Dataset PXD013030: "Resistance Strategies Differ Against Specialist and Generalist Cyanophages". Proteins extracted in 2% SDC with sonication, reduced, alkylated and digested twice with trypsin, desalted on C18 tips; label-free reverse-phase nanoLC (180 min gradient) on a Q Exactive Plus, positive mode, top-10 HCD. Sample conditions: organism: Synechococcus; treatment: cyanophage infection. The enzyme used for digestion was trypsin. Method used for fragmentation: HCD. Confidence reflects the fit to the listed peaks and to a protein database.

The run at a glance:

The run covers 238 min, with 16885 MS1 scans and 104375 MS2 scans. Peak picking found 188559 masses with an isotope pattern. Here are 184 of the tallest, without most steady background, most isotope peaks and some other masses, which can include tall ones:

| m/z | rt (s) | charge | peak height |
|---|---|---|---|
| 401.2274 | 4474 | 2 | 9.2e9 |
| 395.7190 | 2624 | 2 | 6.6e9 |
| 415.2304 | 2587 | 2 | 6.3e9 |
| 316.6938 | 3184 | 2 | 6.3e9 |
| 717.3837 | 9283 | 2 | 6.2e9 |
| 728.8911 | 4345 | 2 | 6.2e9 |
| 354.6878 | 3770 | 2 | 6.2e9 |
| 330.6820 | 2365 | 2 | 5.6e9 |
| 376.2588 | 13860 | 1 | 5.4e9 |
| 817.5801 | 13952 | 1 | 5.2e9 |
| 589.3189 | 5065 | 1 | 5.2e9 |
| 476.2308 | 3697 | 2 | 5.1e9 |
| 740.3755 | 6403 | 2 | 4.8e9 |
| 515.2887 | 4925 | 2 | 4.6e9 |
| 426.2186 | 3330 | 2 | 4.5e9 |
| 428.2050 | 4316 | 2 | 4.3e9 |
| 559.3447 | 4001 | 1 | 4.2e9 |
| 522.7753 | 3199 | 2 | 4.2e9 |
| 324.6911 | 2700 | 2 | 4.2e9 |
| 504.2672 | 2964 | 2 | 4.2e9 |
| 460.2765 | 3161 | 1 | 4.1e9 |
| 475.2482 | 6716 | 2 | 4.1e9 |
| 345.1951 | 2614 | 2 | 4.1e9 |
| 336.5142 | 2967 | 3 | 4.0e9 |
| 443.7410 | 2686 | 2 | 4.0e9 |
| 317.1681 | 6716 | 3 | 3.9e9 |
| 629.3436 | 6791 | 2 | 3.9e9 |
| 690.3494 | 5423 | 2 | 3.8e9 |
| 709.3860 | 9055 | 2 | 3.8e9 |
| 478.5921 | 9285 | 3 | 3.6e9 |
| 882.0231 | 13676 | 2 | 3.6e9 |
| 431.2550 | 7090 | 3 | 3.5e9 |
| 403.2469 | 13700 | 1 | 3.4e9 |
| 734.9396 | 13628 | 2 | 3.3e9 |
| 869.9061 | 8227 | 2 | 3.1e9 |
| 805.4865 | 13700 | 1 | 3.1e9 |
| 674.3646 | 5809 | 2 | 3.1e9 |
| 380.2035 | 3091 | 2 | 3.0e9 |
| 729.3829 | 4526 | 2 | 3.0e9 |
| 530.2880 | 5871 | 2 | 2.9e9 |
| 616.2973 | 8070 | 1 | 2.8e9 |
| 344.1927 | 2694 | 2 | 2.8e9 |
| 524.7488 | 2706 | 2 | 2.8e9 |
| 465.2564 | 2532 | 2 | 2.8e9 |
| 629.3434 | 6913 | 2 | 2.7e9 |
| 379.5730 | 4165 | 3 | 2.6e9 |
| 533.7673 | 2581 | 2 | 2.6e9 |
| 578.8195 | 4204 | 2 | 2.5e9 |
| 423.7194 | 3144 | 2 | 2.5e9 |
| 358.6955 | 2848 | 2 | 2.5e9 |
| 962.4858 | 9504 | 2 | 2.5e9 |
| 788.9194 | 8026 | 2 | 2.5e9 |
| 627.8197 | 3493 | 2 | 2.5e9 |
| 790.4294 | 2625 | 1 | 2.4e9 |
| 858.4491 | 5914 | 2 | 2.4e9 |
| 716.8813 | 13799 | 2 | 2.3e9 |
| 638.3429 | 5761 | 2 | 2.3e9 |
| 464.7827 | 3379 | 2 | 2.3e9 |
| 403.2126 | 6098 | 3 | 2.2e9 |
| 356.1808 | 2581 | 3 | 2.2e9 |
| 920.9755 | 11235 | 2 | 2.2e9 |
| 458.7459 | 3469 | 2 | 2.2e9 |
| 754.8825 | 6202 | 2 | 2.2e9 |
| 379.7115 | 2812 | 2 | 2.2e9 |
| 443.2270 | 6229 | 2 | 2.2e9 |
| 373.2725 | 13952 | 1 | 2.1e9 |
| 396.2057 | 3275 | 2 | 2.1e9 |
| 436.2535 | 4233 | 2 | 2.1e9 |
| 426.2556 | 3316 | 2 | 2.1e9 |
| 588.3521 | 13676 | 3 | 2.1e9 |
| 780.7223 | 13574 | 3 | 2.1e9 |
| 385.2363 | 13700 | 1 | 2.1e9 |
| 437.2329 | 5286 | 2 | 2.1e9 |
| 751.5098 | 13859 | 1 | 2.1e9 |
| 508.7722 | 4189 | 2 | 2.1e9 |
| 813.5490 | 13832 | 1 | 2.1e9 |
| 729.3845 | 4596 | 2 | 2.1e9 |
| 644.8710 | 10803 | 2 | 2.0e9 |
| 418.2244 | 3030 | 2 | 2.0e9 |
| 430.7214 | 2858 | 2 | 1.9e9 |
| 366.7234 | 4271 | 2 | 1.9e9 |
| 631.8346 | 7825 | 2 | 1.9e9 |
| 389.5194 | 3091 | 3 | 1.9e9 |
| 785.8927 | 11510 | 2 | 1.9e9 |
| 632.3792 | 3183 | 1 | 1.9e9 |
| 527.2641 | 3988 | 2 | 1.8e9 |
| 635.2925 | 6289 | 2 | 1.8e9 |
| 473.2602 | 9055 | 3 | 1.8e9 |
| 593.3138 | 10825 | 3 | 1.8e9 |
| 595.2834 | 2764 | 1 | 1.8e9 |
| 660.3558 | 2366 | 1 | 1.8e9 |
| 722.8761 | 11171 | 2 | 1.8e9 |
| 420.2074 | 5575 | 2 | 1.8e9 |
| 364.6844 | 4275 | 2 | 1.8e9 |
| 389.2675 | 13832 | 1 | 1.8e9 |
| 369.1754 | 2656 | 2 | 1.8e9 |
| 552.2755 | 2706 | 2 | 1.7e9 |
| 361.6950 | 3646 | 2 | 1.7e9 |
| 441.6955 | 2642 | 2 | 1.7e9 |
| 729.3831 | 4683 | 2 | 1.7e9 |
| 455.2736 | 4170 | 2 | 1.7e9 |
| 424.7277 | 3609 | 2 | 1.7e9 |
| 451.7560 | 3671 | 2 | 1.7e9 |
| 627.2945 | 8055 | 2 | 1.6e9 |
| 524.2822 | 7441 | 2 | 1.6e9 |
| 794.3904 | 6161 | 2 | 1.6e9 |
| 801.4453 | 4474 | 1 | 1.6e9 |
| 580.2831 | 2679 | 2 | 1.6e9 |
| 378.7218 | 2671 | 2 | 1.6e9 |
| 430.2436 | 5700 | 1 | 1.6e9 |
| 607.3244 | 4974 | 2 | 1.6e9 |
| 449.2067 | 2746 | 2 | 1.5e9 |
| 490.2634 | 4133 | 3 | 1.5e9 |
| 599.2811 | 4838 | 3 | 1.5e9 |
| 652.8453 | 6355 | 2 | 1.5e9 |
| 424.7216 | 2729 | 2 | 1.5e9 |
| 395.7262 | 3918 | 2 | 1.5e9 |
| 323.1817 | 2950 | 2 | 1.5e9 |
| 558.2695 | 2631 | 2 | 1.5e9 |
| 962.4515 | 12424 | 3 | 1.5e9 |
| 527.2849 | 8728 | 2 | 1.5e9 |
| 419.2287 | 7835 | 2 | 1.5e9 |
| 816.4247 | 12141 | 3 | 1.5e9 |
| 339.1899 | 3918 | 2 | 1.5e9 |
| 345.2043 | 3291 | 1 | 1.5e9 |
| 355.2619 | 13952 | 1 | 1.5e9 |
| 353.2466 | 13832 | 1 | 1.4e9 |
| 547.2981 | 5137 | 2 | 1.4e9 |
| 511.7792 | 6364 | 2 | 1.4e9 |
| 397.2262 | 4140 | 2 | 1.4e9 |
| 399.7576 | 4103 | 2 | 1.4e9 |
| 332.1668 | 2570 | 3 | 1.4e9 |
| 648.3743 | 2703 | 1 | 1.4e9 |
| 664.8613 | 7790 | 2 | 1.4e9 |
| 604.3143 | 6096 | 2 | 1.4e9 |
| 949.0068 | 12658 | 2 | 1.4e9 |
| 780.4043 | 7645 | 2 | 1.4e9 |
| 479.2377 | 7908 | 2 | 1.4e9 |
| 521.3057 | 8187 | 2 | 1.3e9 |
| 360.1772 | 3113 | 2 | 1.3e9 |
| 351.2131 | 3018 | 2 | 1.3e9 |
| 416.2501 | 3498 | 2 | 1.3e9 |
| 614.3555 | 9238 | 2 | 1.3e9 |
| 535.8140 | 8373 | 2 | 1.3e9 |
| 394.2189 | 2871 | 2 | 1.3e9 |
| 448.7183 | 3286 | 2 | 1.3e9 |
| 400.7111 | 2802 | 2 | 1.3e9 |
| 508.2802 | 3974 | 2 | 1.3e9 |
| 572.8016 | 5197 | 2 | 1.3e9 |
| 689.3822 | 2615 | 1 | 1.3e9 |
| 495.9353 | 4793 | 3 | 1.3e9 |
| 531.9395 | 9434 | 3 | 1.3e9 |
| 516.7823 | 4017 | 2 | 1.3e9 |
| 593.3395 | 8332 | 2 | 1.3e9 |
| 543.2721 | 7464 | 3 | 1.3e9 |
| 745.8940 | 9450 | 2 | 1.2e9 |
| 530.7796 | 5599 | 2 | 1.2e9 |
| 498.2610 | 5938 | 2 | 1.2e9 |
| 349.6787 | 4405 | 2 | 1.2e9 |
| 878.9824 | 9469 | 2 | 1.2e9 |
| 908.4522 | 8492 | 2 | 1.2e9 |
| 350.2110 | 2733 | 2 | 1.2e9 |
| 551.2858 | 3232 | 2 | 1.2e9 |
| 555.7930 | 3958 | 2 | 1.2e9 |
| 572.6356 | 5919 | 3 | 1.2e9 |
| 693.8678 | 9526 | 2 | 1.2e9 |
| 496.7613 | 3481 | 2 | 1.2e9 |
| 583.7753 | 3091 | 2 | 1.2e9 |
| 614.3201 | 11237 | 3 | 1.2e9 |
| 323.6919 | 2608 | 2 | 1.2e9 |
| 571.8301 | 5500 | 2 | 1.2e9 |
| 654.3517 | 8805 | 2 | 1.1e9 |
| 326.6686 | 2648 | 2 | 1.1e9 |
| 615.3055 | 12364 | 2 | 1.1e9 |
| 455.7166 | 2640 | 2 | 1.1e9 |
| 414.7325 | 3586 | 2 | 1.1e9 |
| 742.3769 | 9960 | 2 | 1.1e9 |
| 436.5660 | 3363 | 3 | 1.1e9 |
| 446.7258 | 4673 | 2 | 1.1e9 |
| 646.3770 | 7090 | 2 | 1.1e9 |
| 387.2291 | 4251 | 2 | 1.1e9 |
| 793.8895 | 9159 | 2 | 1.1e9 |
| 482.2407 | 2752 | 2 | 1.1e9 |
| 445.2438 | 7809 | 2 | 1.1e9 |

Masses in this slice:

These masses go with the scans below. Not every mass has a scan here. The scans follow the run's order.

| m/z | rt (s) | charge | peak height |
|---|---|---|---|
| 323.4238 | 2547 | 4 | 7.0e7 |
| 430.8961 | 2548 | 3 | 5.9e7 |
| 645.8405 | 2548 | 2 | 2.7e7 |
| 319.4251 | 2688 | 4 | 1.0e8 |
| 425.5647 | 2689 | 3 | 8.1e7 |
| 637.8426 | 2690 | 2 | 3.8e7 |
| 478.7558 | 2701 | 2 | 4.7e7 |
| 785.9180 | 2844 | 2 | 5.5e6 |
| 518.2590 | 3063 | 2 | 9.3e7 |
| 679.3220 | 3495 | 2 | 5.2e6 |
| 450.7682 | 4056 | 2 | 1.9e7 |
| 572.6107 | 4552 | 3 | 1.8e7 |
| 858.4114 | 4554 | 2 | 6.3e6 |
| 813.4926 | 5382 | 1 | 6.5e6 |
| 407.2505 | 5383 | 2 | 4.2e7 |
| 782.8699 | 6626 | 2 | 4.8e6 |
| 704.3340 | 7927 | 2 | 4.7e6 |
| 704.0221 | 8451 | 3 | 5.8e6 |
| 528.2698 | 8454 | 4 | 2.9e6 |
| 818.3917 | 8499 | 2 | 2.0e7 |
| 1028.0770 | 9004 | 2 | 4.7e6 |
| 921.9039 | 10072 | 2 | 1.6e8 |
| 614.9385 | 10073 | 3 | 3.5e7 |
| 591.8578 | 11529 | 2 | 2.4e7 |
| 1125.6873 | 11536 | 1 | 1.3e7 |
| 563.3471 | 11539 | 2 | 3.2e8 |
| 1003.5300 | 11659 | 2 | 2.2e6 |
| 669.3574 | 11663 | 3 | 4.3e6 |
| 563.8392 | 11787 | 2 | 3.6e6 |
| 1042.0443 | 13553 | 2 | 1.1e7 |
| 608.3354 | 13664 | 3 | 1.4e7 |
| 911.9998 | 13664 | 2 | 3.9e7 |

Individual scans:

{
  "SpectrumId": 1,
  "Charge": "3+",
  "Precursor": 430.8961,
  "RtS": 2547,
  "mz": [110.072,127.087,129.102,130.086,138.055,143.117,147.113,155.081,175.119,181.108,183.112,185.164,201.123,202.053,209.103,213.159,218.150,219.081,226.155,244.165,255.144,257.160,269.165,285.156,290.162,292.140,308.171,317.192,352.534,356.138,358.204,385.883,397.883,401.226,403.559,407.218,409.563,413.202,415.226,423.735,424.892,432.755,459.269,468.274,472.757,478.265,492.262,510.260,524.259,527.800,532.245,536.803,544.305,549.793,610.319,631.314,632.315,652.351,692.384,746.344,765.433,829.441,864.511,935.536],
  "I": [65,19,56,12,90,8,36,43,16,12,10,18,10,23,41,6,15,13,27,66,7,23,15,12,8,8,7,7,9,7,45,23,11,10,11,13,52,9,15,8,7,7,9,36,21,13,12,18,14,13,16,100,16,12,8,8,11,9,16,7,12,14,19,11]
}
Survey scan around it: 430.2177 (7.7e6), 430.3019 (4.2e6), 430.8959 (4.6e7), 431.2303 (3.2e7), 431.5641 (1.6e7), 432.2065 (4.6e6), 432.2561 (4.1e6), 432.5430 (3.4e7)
Shortlist:
1) AM[Oxidation]HAVIDRHPK - very strong
Ion assignments:
ion	m/z
H immonium	110.072
y1-H2O	129.102
y1-NH3	130.086
y1	147.113
b2-CH4SO	155.081
b2	219.081
y2-H2O	226.155
y2	244.165
y4^2	269.165
b3-CH4SO	292.140
internal HAV	308.171
b3	356.138
y9^3	358.204
y10^3	407.218
precursor-CH4SO^3	409.563
precursor-H2O^3	424.892
y7^2	432.755
y8-H2O^2	459.269
y8^2	468.274
b9^2	524.259
y9-H2O^2	527.800
y9^2	536.803
y10^2	610.319
y5	652.351
y6	765.433
y7	864.511
y8	935.536

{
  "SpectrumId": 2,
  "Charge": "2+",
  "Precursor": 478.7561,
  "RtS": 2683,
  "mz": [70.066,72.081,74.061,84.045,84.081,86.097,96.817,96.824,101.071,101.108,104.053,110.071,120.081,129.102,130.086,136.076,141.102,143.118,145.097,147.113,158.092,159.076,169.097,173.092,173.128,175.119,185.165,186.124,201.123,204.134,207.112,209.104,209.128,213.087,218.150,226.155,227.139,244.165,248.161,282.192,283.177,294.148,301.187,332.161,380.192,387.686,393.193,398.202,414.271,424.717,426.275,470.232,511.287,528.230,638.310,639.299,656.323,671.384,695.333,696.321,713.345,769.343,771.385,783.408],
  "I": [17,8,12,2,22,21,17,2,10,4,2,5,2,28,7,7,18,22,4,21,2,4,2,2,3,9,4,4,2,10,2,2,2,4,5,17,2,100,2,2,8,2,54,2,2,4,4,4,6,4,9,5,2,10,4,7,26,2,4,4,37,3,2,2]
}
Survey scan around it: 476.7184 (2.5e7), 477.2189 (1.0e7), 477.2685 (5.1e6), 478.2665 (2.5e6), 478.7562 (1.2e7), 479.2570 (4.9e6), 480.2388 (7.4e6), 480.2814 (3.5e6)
Shortlist:
1) K[Carbamidomethyl]PDLSDPK - weak
2) [Carbamidomethyl]-KPDLSDPK - very weak
These differ only in where the modification sits.
Ion assignments (best match):
ion	m/z
P immonium	70.066
K-NH3 immonium	84.081
L/I immonium	86.097
K immonium	101.108
y1-H2O	129.102
y1-NH3	130.086
y1	147.113
internal LS-CO	173.128
internal LS	201.123
internal PD	213.087
y2-H2O	226.155
y2-NH3	227.139
y2	244.165
b2	283.177
b3-H2O	380.192
b3	398.202
b4	511.287
internal PDLSD	528.230
y6-H2O	656.323
b6-H2O	695.333
b6-NH3	696.321
b6	713.345
y7	771.385

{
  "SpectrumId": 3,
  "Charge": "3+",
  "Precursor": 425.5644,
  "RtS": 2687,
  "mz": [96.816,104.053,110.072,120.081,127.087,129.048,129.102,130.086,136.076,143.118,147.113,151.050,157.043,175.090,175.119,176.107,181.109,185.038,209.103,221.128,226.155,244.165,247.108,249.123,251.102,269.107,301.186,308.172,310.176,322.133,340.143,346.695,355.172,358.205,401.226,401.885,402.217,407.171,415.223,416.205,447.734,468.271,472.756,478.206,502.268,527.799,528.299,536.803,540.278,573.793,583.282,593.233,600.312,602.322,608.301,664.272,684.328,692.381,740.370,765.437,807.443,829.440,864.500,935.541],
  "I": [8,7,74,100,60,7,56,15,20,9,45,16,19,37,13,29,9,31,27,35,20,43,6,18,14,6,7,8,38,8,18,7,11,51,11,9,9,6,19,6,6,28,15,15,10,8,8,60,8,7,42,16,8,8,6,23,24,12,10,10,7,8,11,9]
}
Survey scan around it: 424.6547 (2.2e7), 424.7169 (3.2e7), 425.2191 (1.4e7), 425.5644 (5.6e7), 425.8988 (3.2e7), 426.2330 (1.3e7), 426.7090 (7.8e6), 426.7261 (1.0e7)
Against scan 1, the neutral mass is about 16.00 Da lighter. Shared peaks include that scan's y1, y2, y6, y7, y8, y8^2, y9^2 and y9^3. Moved by the same mass, divided by the ion's charge: scan 1's b3 to 340.143, y10^2 to 602.322, y10^3 to 401.885.
Shortlist:
1) AMHAVIDRHPK - very strong
Ion assignments:
ion	m/z
M immonium	104.053
H immonium	110.072
y1-H2O	129.102
y1-NH3	130.086
y1	147.113
a2	175.090
y2-H2O	226.155
y2	244.165
internal HAV	308.172
b3-H2O	322.133
b3	340.143
y9^3	358.205
y10^3	401.885
y10^3 M+1	402.217
b8^2	447.734
y8^2	468.271
y9-H2O^2	527.799
y9-H2O^2 M+1	528.299
y9^2	536.803
y10^2	602.322
y6	765.437
y7	864.500
y8	935.541

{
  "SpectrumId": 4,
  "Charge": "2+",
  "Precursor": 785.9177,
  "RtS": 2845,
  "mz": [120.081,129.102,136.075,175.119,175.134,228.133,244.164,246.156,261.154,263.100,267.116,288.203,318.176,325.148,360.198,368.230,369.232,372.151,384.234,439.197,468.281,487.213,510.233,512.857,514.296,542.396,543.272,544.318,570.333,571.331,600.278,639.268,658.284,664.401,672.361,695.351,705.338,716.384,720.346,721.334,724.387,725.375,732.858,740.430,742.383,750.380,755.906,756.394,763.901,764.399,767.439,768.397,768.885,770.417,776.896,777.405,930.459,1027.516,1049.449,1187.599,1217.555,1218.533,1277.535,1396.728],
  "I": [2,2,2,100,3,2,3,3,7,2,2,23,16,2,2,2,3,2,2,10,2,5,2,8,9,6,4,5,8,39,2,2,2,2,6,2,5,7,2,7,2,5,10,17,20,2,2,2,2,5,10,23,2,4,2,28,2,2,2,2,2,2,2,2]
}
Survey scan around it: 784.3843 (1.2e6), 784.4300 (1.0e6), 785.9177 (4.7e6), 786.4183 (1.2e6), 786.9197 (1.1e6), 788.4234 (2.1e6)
Shortlist:
1) INRKEEQEQLQR - very strong
Ion assignments:
ion	m/z
y1	175.119
b2	228.133
b3	384.234
y4	544.318
y10^2	672.361
b6	770.417
precursor-NH3^2	777.405
y7	930.459
b8	1027.516
y9	1187.599
b11	1396.728

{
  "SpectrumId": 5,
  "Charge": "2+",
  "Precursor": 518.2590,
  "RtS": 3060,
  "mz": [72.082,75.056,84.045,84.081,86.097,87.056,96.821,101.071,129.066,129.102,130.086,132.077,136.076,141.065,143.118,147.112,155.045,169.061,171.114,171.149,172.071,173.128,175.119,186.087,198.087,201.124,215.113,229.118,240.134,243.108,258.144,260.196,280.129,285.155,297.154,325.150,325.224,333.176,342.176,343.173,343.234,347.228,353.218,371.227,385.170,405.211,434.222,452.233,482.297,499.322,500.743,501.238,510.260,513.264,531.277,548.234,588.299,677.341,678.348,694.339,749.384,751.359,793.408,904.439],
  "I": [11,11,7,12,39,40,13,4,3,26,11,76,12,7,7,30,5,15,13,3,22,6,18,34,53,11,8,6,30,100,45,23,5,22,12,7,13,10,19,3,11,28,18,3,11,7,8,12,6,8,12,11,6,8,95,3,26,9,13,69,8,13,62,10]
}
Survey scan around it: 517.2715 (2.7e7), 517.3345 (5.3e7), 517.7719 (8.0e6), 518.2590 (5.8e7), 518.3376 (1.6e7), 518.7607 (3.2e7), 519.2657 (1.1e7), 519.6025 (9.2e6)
Shortlist:
1) [Carbamidomethyl]-GQVYPTGEK - moderate
Ion assignments:
ion	m/z
V immonium	72.082
E-H2O immonium	84.045
K-NH3 immonium	84.081
a1	87.056
Q immonium	101.071
y1-H2O	129.102
y1-NH3	130.086
Y immonium	136.076
y1	147.112
a2	215.113
b2	243.108
y2-H2O	258.144
b3-NH3	325.150
y3	333.176
b3	342.176
internal PTGE	385.170
y4	434.222
y8-H2O^2	452.233
y5-H2O	513.264
y5	531.277
y6	694.339
y7	793.408
y8-NH3	904.439

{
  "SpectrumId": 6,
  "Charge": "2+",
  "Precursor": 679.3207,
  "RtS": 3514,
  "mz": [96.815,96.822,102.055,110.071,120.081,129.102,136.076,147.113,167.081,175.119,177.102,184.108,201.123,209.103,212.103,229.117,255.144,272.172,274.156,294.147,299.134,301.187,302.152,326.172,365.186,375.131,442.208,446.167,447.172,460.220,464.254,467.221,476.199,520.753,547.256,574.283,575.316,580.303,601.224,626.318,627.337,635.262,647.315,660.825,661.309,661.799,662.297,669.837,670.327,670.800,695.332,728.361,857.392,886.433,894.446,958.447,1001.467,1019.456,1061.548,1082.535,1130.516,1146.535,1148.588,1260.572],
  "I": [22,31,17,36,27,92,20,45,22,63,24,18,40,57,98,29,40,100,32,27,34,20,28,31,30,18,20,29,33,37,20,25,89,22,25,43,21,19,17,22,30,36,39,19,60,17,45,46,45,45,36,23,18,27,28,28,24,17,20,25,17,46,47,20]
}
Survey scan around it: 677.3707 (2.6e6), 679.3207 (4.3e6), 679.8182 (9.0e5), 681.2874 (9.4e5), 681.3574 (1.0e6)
Shortlist:
1) PNSTTETYVAM[Oxidation]K - very strong
Ion assignments:
ion	m/z
E immonium	102.055
y1-H2O	129.102
Y immonium	136.076
y1	147.113
a2	184.108
b2	212.103
y2	294.147
b3	299.134
y3-CH4SO	301.187
y3	365.186
y4	464.254
precursor-CH4SO^2	647.315
precursor-NH3^2	670.800
y6	728.361
y7	857.392
y8	958.447
y10-CH4SO	1082.535
y10	1146.535
y11	1260.572

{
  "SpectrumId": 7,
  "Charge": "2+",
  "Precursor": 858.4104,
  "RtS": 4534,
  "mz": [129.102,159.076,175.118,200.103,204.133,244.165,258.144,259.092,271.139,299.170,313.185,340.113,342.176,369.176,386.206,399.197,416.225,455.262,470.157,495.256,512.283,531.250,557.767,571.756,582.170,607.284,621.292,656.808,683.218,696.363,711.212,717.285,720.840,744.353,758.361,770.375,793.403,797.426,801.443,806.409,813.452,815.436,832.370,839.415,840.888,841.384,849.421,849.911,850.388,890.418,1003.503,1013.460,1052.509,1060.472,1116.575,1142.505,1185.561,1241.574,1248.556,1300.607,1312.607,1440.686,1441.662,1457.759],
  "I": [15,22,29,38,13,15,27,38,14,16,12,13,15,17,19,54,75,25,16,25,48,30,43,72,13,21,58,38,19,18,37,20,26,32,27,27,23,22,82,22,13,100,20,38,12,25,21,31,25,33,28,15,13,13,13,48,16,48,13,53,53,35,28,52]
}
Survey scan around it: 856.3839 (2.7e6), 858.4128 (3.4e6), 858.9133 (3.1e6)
Shortlist:
1) VETGLRGEVEDDGPSR - strong
Ion assignments:
ion	m/z
y1	175.118
y3-NH3	342.176
b4-H2O	369.176
y4-NH3	399.197
y4	416.225
y5	531.250
y12-NH3^2	656.808
b7-NH3	696.363
y14^2	744.353
precursor-H2O^2	849.421
precursor-NH3^2	849.911
y10	1060.472
b11	1185.561
b12	1300.607
y12-NH3	1312.607

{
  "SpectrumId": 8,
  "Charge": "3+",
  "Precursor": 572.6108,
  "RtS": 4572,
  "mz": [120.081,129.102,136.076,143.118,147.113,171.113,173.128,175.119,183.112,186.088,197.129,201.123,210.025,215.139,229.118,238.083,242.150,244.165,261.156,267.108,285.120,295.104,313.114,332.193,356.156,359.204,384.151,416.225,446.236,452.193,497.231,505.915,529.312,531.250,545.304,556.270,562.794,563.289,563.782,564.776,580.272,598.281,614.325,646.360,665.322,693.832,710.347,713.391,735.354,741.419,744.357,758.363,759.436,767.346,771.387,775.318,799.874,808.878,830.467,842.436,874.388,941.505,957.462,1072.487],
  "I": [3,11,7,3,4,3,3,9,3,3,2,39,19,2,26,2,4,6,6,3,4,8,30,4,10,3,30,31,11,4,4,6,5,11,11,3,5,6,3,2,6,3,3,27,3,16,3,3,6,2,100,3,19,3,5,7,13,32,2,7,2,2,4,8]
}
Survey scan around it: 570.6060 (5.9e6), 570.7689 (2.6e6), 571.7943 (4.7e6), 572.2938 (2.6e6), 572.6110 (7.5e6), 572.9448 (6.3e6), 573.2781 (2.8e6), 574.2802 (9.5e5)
Same neutral mass as scan 7, in a different charge state. The peaks in common include that scan's y1, y4, y5 and y14^2.
Shortlist:
1) VETGLRGEVEDDGPSR - very strong
Ion assignments:
ion	m/z
internal GL-CO	143.118
internal GL	171.113
y1	175.119
a2	201.123
b2	229.118
y3	359.204
y4	416.225
y5	531.250
y12^2	665.322
y13^2	693.832
b7	713.391
y14-H2O^2	735.354
y14^2	744.357
y7	775.318
y15-H2O^2	799.874
y15^2	808.878
b8	842.436
y8	874.388
b9	941.505

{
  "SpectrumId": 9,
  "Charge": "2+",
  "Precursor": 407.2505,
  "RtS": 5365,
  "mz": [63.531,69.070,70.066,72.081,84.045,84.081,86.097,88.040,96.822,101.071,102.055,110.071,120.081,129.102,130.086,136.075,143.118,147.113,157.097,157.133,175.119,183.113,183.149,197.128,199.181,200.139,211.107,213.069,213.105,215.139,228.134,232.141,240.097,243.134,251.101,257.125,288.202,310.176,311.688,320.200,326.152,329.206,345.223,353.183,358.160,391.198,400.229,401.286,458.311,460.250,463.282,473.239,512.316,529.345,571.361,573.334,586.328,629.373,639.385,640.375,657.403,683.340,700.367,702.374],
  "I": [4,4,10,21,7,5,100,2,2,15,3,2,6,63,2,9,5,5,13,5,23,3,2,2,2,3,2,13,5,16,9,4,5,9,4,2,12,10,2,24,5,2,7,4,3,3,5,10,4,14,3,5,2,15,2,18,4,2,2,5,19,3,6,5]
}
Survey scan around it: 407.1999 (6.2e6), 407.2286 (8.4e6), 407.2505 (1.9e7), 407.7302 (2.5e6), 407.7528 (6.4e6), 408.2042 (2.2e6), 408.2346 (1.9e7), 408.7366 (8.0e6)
Shortlist:
1) GVQQLLR - very strong
Ion assignments:
ion	m/z
V immonium	72.081
Q-NH3 immonium	84.045
L/I immonium	86.097
Q immonium	101.071
a2	129.102
b2	157.097
y1	175.119
internal VQ-CO	200.139
internal VQ	228.134
internal QQ	257.125
y2	288.202
y5^2	329.206
y3	401.286
y4-NH3	512.316
y4	529.345
b6	639.385
y5-NH3	640.375
y5	657.403
Further peaks fit a co-eluting peptide: LEDLIGR (2+, m/z 408.23): y2 232.141, b2 243.134, y3 345.223, b3 358.160, y4 458.311, y5 573.334, y6 702.374

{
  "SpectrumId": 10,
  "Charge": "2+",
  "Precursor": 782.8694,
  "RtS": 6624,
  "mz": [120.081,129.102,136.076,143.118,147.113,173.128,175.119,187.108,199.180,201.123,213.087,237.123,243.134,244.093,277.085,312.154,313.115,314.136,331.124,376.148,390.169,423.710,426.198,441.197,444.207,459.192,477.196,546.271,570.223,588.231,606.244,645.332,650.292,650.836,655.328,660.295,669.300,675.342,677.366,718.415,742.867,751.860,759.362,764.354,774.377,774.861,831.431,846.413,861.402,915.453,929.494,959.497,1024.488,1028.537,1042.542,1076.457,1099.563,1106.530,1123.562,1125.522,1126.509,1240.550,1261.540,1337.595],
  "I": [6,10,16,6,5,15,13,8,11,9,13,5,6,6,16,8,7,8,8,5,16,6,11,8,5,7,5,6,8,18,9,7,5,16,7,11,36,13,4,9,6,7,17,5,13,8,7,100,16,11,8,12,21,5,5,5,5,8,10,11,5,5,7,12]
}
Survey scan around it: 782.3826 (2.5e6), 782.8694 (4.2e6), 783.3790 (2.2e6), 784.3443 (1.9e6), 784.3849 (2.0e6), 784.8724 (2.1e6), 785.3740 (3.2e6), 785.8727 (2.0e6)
Shortlist:
1) ESLEM[Oxidation]IPVQM[Oxidation]AER - strong
Ion assignments:
ion	m/z
y1	175.119
b3-H2O	312.154
internal LEM[Oxidation]	390.169
y7^2	423.710
b4-H2O	441.197
b5-H2O	588.231
b5	606.244
y5	650.292
b6-CH4SO	655.328
y7	846.413
b8	915.453
y8	959.497
y9	1106.530

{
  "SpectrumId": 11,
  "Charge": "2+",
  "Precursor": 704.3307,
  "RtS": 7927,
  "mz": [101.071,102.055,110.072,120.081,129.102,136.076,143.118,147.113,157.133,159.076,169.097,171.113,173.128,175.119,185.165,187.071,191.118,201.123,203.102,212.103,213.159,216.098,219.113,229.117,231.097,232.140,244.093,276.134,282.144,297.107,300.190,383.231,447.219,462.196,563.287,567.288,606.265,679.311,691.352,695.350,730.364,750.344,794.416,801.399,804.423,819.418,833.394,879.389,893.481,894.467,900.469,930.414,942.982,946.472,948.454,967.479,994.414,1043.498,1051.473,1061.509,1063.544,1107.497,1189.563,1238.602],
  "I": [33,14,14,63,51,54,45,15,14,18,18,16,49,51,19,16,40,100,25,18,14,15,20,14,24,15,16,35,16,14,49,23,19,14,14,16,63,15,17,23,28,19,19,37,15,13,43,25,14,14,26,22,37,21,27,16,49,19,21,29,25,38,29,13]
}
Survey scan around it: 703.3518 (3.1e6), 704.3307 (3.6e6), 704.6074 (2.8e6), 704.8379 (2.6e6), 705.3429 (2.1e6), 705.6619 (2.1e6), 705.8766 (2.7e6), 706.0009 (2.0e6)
Shortlist:
1) AFGADLQVGGEMGR - strong
Ion assignments:
ion	m/z
Q immonium	101.071
E immonium	102.055
F immonium	120.081
y1	175.119
a2	191.118
b2	219.113
y2	232.140
internal GAD	244.093
b3	276.134
b5	462.196
y6	606.265
y8	833.394
y9	946.472
y10-H2O	1043.498
y10	1061.509
y12	1189.563

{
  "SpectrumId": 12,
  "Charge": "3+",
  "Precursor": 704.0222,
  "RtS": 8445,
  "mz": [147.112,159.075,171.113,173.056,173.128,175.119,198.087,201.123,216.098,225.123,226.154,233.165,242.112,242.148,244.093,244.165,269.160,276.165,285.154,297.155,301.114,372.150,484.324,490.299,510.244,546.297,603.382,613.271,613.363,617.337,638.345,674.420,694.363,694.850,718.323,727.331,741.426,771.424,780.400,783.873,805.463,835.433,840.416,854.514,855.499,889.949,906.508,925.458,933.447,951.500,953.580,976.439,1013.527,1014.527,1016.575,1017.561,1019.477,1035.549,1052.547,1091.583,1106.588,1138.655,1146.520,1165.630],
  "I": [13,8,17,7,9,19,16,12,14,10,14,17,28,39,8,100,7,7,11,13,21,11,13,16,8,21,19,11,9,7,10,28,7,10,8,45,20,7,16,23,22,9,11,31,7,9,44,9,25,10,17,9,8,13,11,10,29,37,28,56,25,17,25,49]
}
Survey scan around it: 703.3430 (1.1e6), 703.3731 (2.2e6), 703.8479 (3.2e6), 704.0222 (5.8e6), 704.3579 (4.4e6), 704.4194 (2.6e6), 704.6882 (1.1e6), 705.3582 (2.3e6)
Shortlist:
1) GTTAHEDRDLELDLLADPK via the M+1 peak - very strong
Ion assignments:
ion	m/z
y1	147.112
b2	159.075
y2-H2O	226.154
b3-H2O	242.112
y2	244.165
b11^2	613.271
b13-H2O^2	718.323
b13^2	727.331
y7	771.424
b14^2	783.873
b15^2	840.416
y15^2	889.949
b17^2	933.447

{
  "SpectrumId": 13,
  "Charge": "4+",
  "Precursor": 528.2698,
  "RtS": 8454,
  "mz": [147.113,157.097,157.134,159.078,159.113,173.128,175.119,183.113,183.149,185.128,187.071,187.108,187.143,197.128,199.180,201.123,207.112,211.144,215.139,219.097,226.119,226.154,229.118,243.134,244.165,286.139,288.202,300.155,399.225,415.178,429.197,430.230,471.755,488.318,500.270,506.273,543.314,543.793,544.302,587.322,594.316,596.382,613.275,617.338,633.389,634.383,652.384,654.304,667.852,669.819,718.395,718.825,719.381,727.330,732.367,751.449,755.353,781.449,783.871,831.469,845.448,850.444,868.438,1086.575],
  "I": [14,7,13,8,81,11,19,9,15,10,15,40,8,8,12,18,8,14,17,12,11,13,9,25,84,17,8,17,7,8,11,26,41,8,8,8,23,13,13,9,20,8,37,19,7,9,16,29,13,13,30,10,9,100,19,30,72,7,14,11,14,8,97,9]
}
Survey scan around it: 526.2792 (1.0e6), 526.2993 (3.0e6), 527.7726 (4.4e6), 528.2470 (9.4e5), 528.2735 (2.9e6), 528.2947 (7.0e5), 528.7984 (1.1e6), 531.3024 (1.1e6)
Shortlist:
1) GTTAHEDRDLELDLLADPK via the M+1 peak - strong
Ion assignments:
ion	m/z
y1	147.113
b2	159.078
y2-H2O	226.154
y2	244.165
internal LAD	300.155
y4	430.230
y5	543.314
b11^2	613.275
b12^2	669.819
b13^2	727.330
b14^2	783.871

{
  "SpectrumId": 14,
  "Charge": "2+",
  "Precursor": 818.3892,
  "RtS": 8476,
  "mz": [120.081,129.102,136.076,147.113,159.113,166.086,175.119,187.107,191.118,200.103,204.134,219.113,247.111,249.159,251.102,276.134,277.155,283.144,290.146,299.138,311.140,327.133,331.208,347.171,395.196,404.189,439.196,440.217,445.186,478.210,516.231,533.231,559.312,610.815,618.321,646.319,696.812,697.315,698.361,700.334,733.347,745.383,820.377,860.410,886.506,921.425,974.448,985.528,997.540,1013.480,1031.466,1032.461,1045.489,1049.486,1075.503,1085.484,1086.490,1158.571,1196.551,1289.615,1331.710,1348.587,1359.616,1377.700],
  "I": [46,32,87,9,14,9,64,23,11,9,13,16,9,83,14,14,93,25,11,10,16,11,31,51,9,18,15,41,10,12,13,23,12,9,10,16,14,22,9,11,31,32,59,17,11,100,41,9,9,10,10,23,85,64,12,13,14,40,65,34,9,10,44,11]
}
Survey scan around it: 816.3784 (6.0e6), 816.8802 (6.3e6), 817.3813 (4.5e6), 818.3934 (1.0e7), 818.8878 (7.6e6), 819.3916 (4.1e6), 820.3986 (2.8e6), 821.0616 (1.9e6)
Shortlist:
1) LYYFQTSSIENDR - very strong
Ion assignments:
ion	m/z
F immonium	120.081
Y immonium	136.076
y1	175.119
a2	249.159
internal FQ	276.134
b2	277.155
internal YF-CO	283.144
y2	290.146
internal YY-CO	299.138
internal YF	311.140
internal YY	327.133
y3	404.189
internal YFQ	439.196
b3	440.217
y4	533.231
y5	646.319
y6	733.347
y7	820.377
y8	921.425
y9-H2O	1031.466
y9-NH3	1032.461
y9	1049.486
y10	1196.551
y11	1359.616

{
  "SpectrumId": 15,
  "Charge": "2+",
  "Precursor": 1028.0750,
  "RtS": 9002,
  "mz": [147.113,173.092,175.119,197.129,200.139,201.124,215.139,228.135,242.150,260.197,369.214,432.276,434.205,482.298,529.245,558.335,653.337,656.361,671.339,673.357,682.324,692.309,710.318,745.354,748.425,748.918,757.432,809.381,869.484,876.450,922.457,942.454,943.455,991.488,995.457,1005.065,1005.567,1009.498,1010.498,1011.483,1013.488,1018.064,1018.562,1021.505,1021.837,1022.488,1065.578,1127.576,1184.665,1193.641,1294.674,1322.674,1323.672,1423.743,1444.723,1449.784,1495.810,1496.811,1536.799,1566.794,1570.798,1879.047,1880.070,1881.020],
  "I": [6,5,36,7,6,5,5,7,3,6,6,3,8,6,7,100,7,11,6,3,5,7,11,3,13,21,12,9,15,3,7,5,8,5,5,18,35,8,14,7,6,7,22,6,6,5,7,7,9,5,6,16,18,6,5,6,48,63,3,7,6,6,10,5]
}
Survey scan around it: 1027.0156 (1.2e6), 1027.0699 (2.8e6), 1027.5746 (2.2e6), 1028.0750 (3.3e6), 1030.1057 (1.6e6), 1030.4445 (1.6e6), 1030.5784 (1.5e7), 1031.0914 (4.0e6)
Shortlist:
1) TAITLLETQGRPVDAQALR via the M+2 peak - strong
Ion assignments:
ion	m/z
b2	173.092
y1	175.119
internal PV	197.129
internal IT	215.139
b4-H2O	369.214
b5-H2O	482.298
y5	558.335
y12^2	656.361
y6	673.357
y8	869.484
precursor-H2O^2	1018.064
precursor-NH3^2	1018.562
y10-NH3	1065.578
b11	1184.665
y11-NH3	1193.641
y12-NH3	1294.674
b14	1495.810
b14 M+1	1496.811
y14-NH3	1536.799

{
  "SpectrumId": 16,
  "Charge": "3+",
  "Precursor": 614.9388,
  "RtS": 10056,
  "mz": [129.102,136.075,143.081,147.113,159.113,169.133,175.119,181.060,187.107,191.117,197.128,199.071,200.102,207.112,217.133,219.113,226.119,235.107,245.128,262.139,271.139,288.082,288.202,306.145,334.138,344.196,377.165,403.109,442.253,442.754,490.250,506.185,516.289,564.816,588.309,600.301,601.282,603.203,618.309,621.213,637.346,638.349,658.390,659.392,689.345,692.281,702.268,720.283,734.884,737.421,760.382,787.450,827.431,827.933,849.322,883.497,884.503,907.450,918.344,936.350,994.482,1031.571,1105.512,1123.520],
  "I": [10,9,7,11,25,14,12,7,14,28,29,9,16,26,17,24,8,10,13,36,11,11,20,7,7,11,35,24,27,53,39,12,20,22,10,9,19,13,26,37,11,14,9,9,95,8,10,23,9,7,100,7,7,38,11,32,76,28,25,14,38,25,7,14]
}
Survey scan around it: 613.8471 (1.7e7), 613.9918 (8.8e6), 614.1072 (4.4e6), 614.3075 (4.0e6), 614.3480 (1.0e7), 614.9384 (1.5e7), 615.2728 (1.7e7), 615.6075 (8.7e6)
Shortlist:
1) FADGDDVESFAAQIDDK - very strong
Ion assignments:
ion	m/z
y1-H2O	129.102
internal AA	143.081
y1	147.113
a2	191.117
internal AQ	200.102
internal SF-CO	207.112
b2	219.113
internal SF	235.107
y2	262.139
internal AAQ	271.139
internal DGD	288.082
a3	306.145
b3	334.138
y3	377.165
internal DGDD	403.109
y4	490.250
b5	506.185
y5-H2O	600.301
y5-NH3	601.282
b6-H2O	603.203
y5	618.309
b6	621.213
y6	689.345
b7-H2O	702.268
b7	720.283
y7	760.382
b8	849.322
y8	907.450
b9-H2O	918.344
b9	936.350
y9	994.482
y10-H2O	1105.512
y10	1123.520

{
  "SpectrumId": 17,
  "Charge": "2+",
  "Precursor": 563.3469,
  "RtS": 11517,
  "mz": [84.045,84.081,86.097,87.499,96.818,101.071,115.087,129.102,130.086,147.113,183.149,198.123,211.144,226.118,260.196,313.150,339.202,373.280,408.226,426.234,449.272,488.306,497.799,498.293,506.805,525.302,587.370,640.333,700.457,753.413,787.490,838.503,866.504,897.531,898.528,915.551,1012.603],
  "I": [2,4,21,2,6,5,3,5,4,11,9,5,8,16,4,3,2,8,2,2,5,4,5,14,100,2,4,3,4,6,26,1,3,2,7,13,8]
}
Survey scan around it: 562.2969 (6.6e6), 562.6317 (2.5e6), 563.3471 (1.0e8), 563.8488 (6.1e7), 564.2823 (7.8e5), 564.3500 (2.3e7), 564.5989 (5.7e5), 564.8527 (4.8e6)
Shortlist:
1) IPQSLVDLLK - very strong
Ion assignments:
ion	m/z
Q-NH3 immonium	84.045
K-NH3 immonium	84.081
L/I immonium	86.097
Q immonium	101.071
y1-H2O	129.102
y1-NH3	130.086
y1	147.113
a2	183.149
internal PQ-CO	198.123
b2	211.144
internal PQ	226.118
y2	260.196
internal PQS	313.150
b3	339.202
y3	373.280
b4-H2O	408.226
b4	426.234
y8-H2O^2	449.272
y4	488.306
y9-H2O^2	497.799
y9-NH3^2	498.293
y9^2	506.805
internal PQSLV	525.302
y5	587.370
internal PQSLVD	640.333
y6	700.457
b7	753.413
y7	787.490
a8	838.503
b8	866.504
y8-H2O	897.531
y8-NH3	898.528
y8	915.551
y9	1012.603

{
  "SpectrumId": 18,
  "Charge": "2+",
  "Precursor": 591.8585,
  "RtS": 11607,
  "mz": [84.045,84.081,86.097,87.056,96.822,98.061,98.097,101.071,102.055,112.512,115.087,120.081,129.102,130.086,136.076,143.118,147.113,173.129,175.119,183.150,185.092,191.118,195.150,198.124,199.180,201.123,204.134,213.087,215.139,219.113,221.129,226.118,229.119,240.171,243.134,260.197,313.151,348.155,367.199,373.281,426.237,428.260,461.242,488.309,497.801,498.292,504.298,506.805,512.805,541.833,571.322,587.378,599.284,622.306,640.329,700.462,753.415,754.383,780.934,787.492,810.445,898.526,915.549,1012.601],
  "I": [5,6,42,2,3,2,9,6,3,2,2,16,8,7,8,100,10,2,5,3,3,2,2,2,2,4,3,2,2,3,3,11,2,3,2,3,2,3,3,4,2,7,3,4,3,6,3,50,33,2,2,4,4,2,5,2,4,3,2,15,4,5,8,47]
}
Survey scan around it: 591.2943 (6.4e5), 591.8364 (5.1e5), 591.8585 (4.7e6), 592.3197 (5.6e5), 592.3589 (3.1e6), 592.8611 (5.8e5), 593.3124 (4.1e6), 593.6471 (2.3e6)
Relative to scan 17, this peptide measures about 57.02 Da heavier. Recurring here: scan 17's y3, y4, y5, y6, y7, y8, y9 and y9^2. Moved by the same mass: scan 17's b7 to 810.445.
Shortlist:
1) [Carbamidomethyl]-IPQSLVDLLK - strong
Ion assignments:
ion	m/z
Q-NH3 immonium	84.045
K-NH3 immonium	84.081
L/I immonium	86.097
Q immonium	101.071
y1-H2O	129.102
y1-NH3	130.086
a1	143.118
y1	147.113
internal SL-CO	173.129
internal PQ-CO	198.124
internal SL	201.123
internal PQ	226.118
internal DL	229.119
a2	240.171
y2	260.197
internal PQS	313.151
y3	373.281
internal PQSL	426.237
y4	488.309
y9-H2O^2	497.801
y9-NH3^2	498.292
y9^2	506.805
y5	587.378
internal PQSLVD	640.329
y6	700.462
y7	787.492
b7	810.445
y8-NH3	898.526
y8	915.549
y9	1012.601

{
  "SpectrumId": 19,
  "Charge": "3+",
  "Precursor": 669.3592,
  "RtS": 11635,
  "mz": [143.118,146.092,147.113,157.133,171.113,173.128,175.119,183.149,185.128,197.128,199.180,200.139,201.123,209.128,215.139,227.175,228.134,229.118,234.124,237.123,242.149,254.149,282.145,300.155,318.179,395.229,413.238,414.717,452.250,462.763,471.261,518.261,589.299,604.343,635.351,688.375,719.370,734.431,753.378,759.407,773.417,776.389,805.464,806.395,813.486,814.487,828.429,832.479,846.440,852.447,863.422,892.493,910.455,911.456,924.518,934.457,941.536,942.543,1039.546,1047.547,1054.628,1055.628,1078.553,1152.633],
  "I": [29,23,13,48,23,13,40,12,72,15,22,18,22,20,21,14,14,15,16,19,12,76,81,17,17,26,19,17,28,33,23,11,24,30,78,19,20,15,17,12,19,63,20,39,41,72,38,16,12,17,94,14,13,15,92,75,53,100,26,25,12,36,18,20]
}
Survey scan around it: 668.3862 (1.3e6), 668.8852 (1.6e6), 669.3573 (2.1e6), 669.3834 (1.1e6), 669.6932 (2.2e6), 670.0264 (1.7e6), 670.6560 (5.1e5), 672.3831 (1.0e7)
Shortlist:
1) VAM[Oxidation]SLAVASLLASGDSTLQR - very strong
Ion assignments:
ion	m/z
a2	143.118
b2	171.113
y1	175.119
internal AVA	242.149
b3-CH4SO	254.149
b5	518.261
b6	589.299
y5	604.343
b7	688.375
y6	719.370
b8	759.407
y7	776.389
b9-H2O	828.429
b9	846.440
y8	863.422
y9	934.457
y10	1047.547

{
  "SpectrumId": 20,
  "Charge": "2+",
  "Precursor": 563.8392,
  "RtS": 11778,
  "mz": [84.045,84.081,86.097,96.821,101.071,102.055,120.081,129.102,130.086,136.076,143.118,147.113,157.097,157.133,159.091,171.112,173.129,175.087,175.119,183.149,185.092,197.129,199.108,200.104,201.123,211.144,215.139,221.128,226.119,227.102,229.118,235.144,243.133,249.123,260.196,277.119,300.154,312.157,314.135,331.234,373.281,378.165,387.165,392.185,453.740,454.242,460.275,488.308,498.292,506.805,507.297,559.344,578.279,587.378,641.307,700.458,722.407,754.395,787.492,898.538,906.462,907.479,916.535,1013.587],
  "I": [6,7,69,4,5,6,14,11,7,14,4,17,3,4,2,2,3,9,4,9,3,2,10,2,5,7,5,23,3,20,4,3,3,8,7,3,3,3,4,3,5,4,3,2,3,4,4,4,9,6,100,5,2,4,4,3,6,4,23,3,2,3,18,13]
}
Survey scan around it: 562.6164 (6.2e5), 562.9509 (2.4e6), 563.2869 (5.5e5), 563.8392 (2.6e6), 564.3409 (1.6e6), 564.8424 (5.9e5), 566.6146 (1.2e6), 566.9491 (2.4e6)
Compared with scan 17, this peptide measures about 0.98 Da heavier. Shared peaks include that scan's b2, y1, y2, y3, y4, y5, y6 and y7. Moved by the same mass, divided by the ion's charge: that scan's b7 to 754.395, y8 to 916.535, y9 to 1013.587, y9^2 to 507.297.
Shortlist:
1) IPQ[Deamidated]SLVDLLK - very strong
Ion assignments:
ion	m/z
K-NH3 immonium	84.081
L/I immonium	86.097
y1-H2O	129.102
y1-NH3	130.086
y1	147.113
internal SL-CO	173.129
a2	183.149
internal PQ[Deamidated]-CO	199.108
internal SL	201.123
b2	211.144
internal PQ[Deamidated]	227.102
internal DL	229.118
y2	260.196
internal PQ[Deamidated]S	314.135
y3	373.281
y4	488.308
y9-H2O^2	498.292
y9^2	507.297
y5	587.378
y6	700.458
b7	754.395
y7	787.492
y8	916.535
y9	1013.587

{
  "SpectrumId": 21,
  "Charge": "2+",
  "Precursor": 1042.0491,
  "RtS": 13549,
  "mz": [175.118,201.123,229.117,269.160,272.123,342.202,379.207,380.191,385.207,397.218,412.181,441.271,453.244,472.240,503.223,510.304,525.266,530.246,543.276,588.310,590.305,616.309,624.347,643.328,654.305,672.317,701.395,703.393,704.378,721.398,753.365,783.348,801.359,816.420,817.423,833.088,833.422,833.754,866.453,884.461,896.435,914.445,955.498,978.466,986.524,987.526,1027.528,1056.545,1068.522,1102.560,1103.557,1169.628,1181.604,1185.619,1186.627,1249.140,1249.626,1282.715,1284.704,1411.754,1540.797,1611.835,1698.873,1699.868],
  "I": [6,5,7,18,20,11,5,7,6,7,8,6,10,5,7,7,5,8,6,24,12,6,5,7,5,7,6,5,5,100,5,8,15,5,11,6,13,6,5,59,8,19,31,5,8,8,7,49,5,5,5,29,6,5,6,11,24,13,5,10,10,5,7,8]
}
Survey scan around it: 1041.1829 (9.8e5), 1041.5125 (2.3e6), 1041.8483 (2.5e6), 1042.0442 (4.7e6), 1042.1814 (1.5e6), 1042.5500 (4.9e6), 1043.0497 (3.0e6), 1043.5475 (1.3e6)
Shortlist:
1) DLLVLDEVQAGLDIPSTQR via the M+1 peak - weak
Ion assignments:
ion	m/z
y1	175.118
a2	201.123
b2	229.117
b3	342.202
b4	441.271
y5	588.310
y6	701.395
y7	816.420
y7 M+1	817.423
y9	986.524
y9 M+1	987.526
y11	1185.619
y11 M+1	1186.627

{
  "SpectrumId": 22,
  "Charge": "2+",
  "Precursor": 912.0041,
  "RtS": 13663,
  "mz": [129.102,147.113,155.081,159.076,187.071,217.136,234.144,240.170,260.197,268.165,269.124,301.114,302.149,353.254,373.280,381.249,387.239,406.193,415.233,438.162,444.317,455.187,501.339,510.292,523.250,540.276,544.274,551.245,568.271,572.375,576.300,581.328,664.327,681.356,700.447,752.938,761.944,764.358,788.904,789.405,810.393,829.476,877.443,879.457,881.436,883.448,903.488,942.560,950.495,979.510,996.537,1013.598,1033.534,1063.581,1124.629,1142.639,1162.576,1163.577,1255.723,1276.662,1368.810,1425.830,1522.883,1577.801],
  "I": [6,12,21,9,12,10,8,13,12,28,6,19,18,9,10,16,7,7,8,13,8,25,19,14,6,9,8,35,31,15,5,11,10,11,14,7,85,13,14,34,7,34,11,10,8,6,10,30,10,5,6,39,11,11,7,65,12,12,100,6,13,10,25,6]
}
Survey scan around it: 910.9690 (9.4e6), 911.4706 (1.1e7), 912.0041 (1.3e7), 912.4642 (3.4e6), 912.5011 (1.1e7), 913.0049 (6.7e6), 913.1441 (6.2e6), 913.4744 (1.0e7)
Shortlist:
1) DANPGIIEALEQAGALLK - strong
Ion assignments:
ion	m/z
y1-H2O	129.102
y1	147.113
internal PG	155.081
a2	159.076
b2	187.071
y2	260.197
internal PGI	268.165
internal NPG	269.124
b3	301.114
y3	373.280
internal PGII	381.249
b5-NH3	438.162
y4	444.317
b5	455.187
y5	501.339
internal PGIIE	510.292
a6	540.276
b6-NH3	551.245
b6	568.271
y6	572.375
internal PGIIEA	581.328
b7-NH3	664.327
b7	681.356
y15-H2O^2	752.938
y15^2	761.944
b8	810.393
y8	829.476
b9	881.436
precursor-NH3^2	903.488
y9	942.560
y10	1013.598
y11-H2O	1124.629
y11	1142.639
y12	1255.723
y13	1368.810
y14	1425.830
y15	1522.883
Further peaks fit a co-eluting peptide: MIPGFIEGVIGMAVGDSK (2+, m/z 910.97): y2 234.144, y4 406.193, y6 576.300, y8 764.358, y9 877.443, y11 1033.534, y12 1162.576

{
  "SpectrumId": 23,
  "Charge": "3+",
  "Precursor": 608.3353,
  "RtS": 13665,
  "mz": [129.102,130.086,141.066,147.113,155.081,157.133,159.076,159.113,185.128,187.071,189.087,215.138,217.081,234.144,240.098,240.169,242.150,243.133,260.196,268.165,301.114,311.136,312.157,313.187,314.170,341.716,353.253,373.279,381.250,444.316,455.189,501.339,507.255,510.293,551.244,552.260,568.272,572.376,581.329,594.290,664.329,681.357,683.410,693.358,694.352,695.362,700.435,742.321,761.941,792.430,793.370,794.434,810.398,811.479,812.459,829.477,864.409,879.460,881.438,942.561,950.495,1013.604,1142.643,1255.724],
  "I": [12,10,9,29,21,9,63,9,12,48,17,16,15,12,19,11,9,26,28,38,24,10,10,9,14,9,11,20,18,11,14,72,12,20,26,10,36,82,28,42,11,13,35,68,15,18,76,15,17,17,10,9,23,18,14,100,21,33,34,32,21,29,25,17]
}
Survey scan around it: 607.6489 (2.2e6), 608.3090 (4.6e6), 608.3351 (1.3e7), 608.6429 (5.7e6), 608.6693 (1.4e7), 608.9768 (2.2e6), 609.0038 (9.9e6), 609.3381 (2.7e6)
The same neutral mass as scan 22, at another charge and at about the same time. Shared peaks include that scan's y5, y6, y8, y9, y10, y11, y12 and y15^2.
Shortlist:
1) DANPGIIEALEQAGALLK - very strong
Ion assignments:
ion	m/z
y1-H2O	129.102
y1-NH3	130.086
y1	147.113
internal PG	155.081
internal AL-CO	157.133
a2	159.076
internal AL	185.128
b2	187.071
internal IE-CO	215.138
internal GAL	242.150
internal IE	243.133
y2	260.196
internal PGI	268.165
b3	301.114
internal AGAL	313.187
internal IEA	314.170
y3	373.279
internal PGII	381.250
y4	444.316
b5	455.189
y5	501.339
internal PGIIE	510.293
b6-NH3	551.244
b6	568.272
y6	572.376
internal PGIIEA	581.329
b7-NH3	664.329
b7	681.357
y7-NH3	683.410
y7	700.435
y15^2	761.941
b8-NH3	793.370
b8	810.398
y8	829.477
b9-NH3	864.409
b9	881.438
y9	942.561
y10	1013.604
y11	1142.643
y12	1255.724
Further peaks fit a co-eluting peptide: DTIDESVIASVVSC[Carbamidomethyl]LSK (3+, m/z 608.31): b2 217.081, y2 234.144, y5 594.290, y6 693.358, y7 792.430, y8 879.460, y9 950.495

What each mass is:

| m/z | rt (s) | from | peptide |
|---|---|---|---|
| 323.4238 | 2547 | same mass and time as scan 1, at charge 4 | AM[Oxidation]HAVIDRHPK |
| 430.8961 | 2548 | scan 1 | AM[Oxidation]HAVIDRHPK |
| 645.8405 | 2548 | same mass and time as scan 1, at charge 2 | AM[Oxidation]HAVIDRHPK |
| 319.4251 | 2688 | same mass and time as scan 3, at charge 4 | AMHAVIDRHPK |
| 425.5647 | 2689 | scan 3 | AMHAVIDRHPK |
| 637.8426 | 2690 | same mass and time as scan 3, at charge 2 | AMHAVIDRHPK |
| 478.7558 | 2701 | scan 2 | K[Carbamidomethyl]PDLSDPK (only a guess) |
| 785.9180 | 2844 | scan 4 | INRKEEQEQLQR |
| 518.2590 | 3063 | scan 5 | [Carbamidomethyl]-GQVYPTGEK (uncertain) |
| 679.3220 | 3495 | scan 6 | PNSTTETYVAM[Oxidation]K |
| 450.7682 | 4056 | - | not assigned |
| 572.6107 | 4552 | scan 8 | VETGLRGEVEDDGPSR |
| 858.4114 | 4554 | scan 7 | VETGLRGEVEDDGPSR |
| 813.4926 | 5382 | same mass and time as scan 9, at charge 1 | GVQQLLR |
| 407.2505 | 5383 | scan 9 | GVQQLLR |
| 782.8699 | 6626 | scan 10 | ESLEM[Oxidation]IPVQM[Oxidation]AER |
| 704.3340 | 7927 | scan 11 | AFGADLQVGGEMGR |
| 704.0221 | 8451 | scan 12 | GTTAHEDRDLELDLLADPK via the M+1 peak |
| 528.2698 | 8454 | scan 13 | GTTAHEDRDLELDLLADPK via the M+1 peak |
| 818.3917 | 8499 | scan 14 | LYYFQTSSIENDR |
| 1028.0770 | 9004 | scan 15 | TAITLLETQGRPVDAQALR via the M+2 peak |
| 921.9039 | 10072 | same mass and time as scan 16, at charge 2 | FADGDDVESFAAQIDDK |
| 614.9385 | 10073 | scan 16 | FADGDDVESFAAQIDDK |
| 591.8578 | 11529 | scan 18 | [Carbamidomethyl]-IPQSLVDLLK |
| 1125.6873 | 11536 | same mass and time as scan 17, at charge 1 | IPQSLVDLLK |
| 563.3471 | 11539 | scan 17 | IPQSLVDLLK |
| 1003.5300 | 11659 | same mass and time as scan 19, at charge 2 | VAM[Oxidation]SLAVASLLASGDSTLQR |
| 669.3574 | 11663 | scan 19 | VAM[Oxidation]SLAVASLLASGDSTLQR |
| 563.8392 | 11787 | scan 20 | IPQ[Deamidated]SLVDLLK |
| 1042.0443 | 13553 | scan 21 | DLLVLDEVQAGLDIPSTQR via the M+1 peak (uncertain) |
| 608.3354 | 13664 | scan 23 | DANPGIIEALEQAGALLK |
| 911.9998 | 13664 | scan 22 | DANPGIIEALEQAGALLK |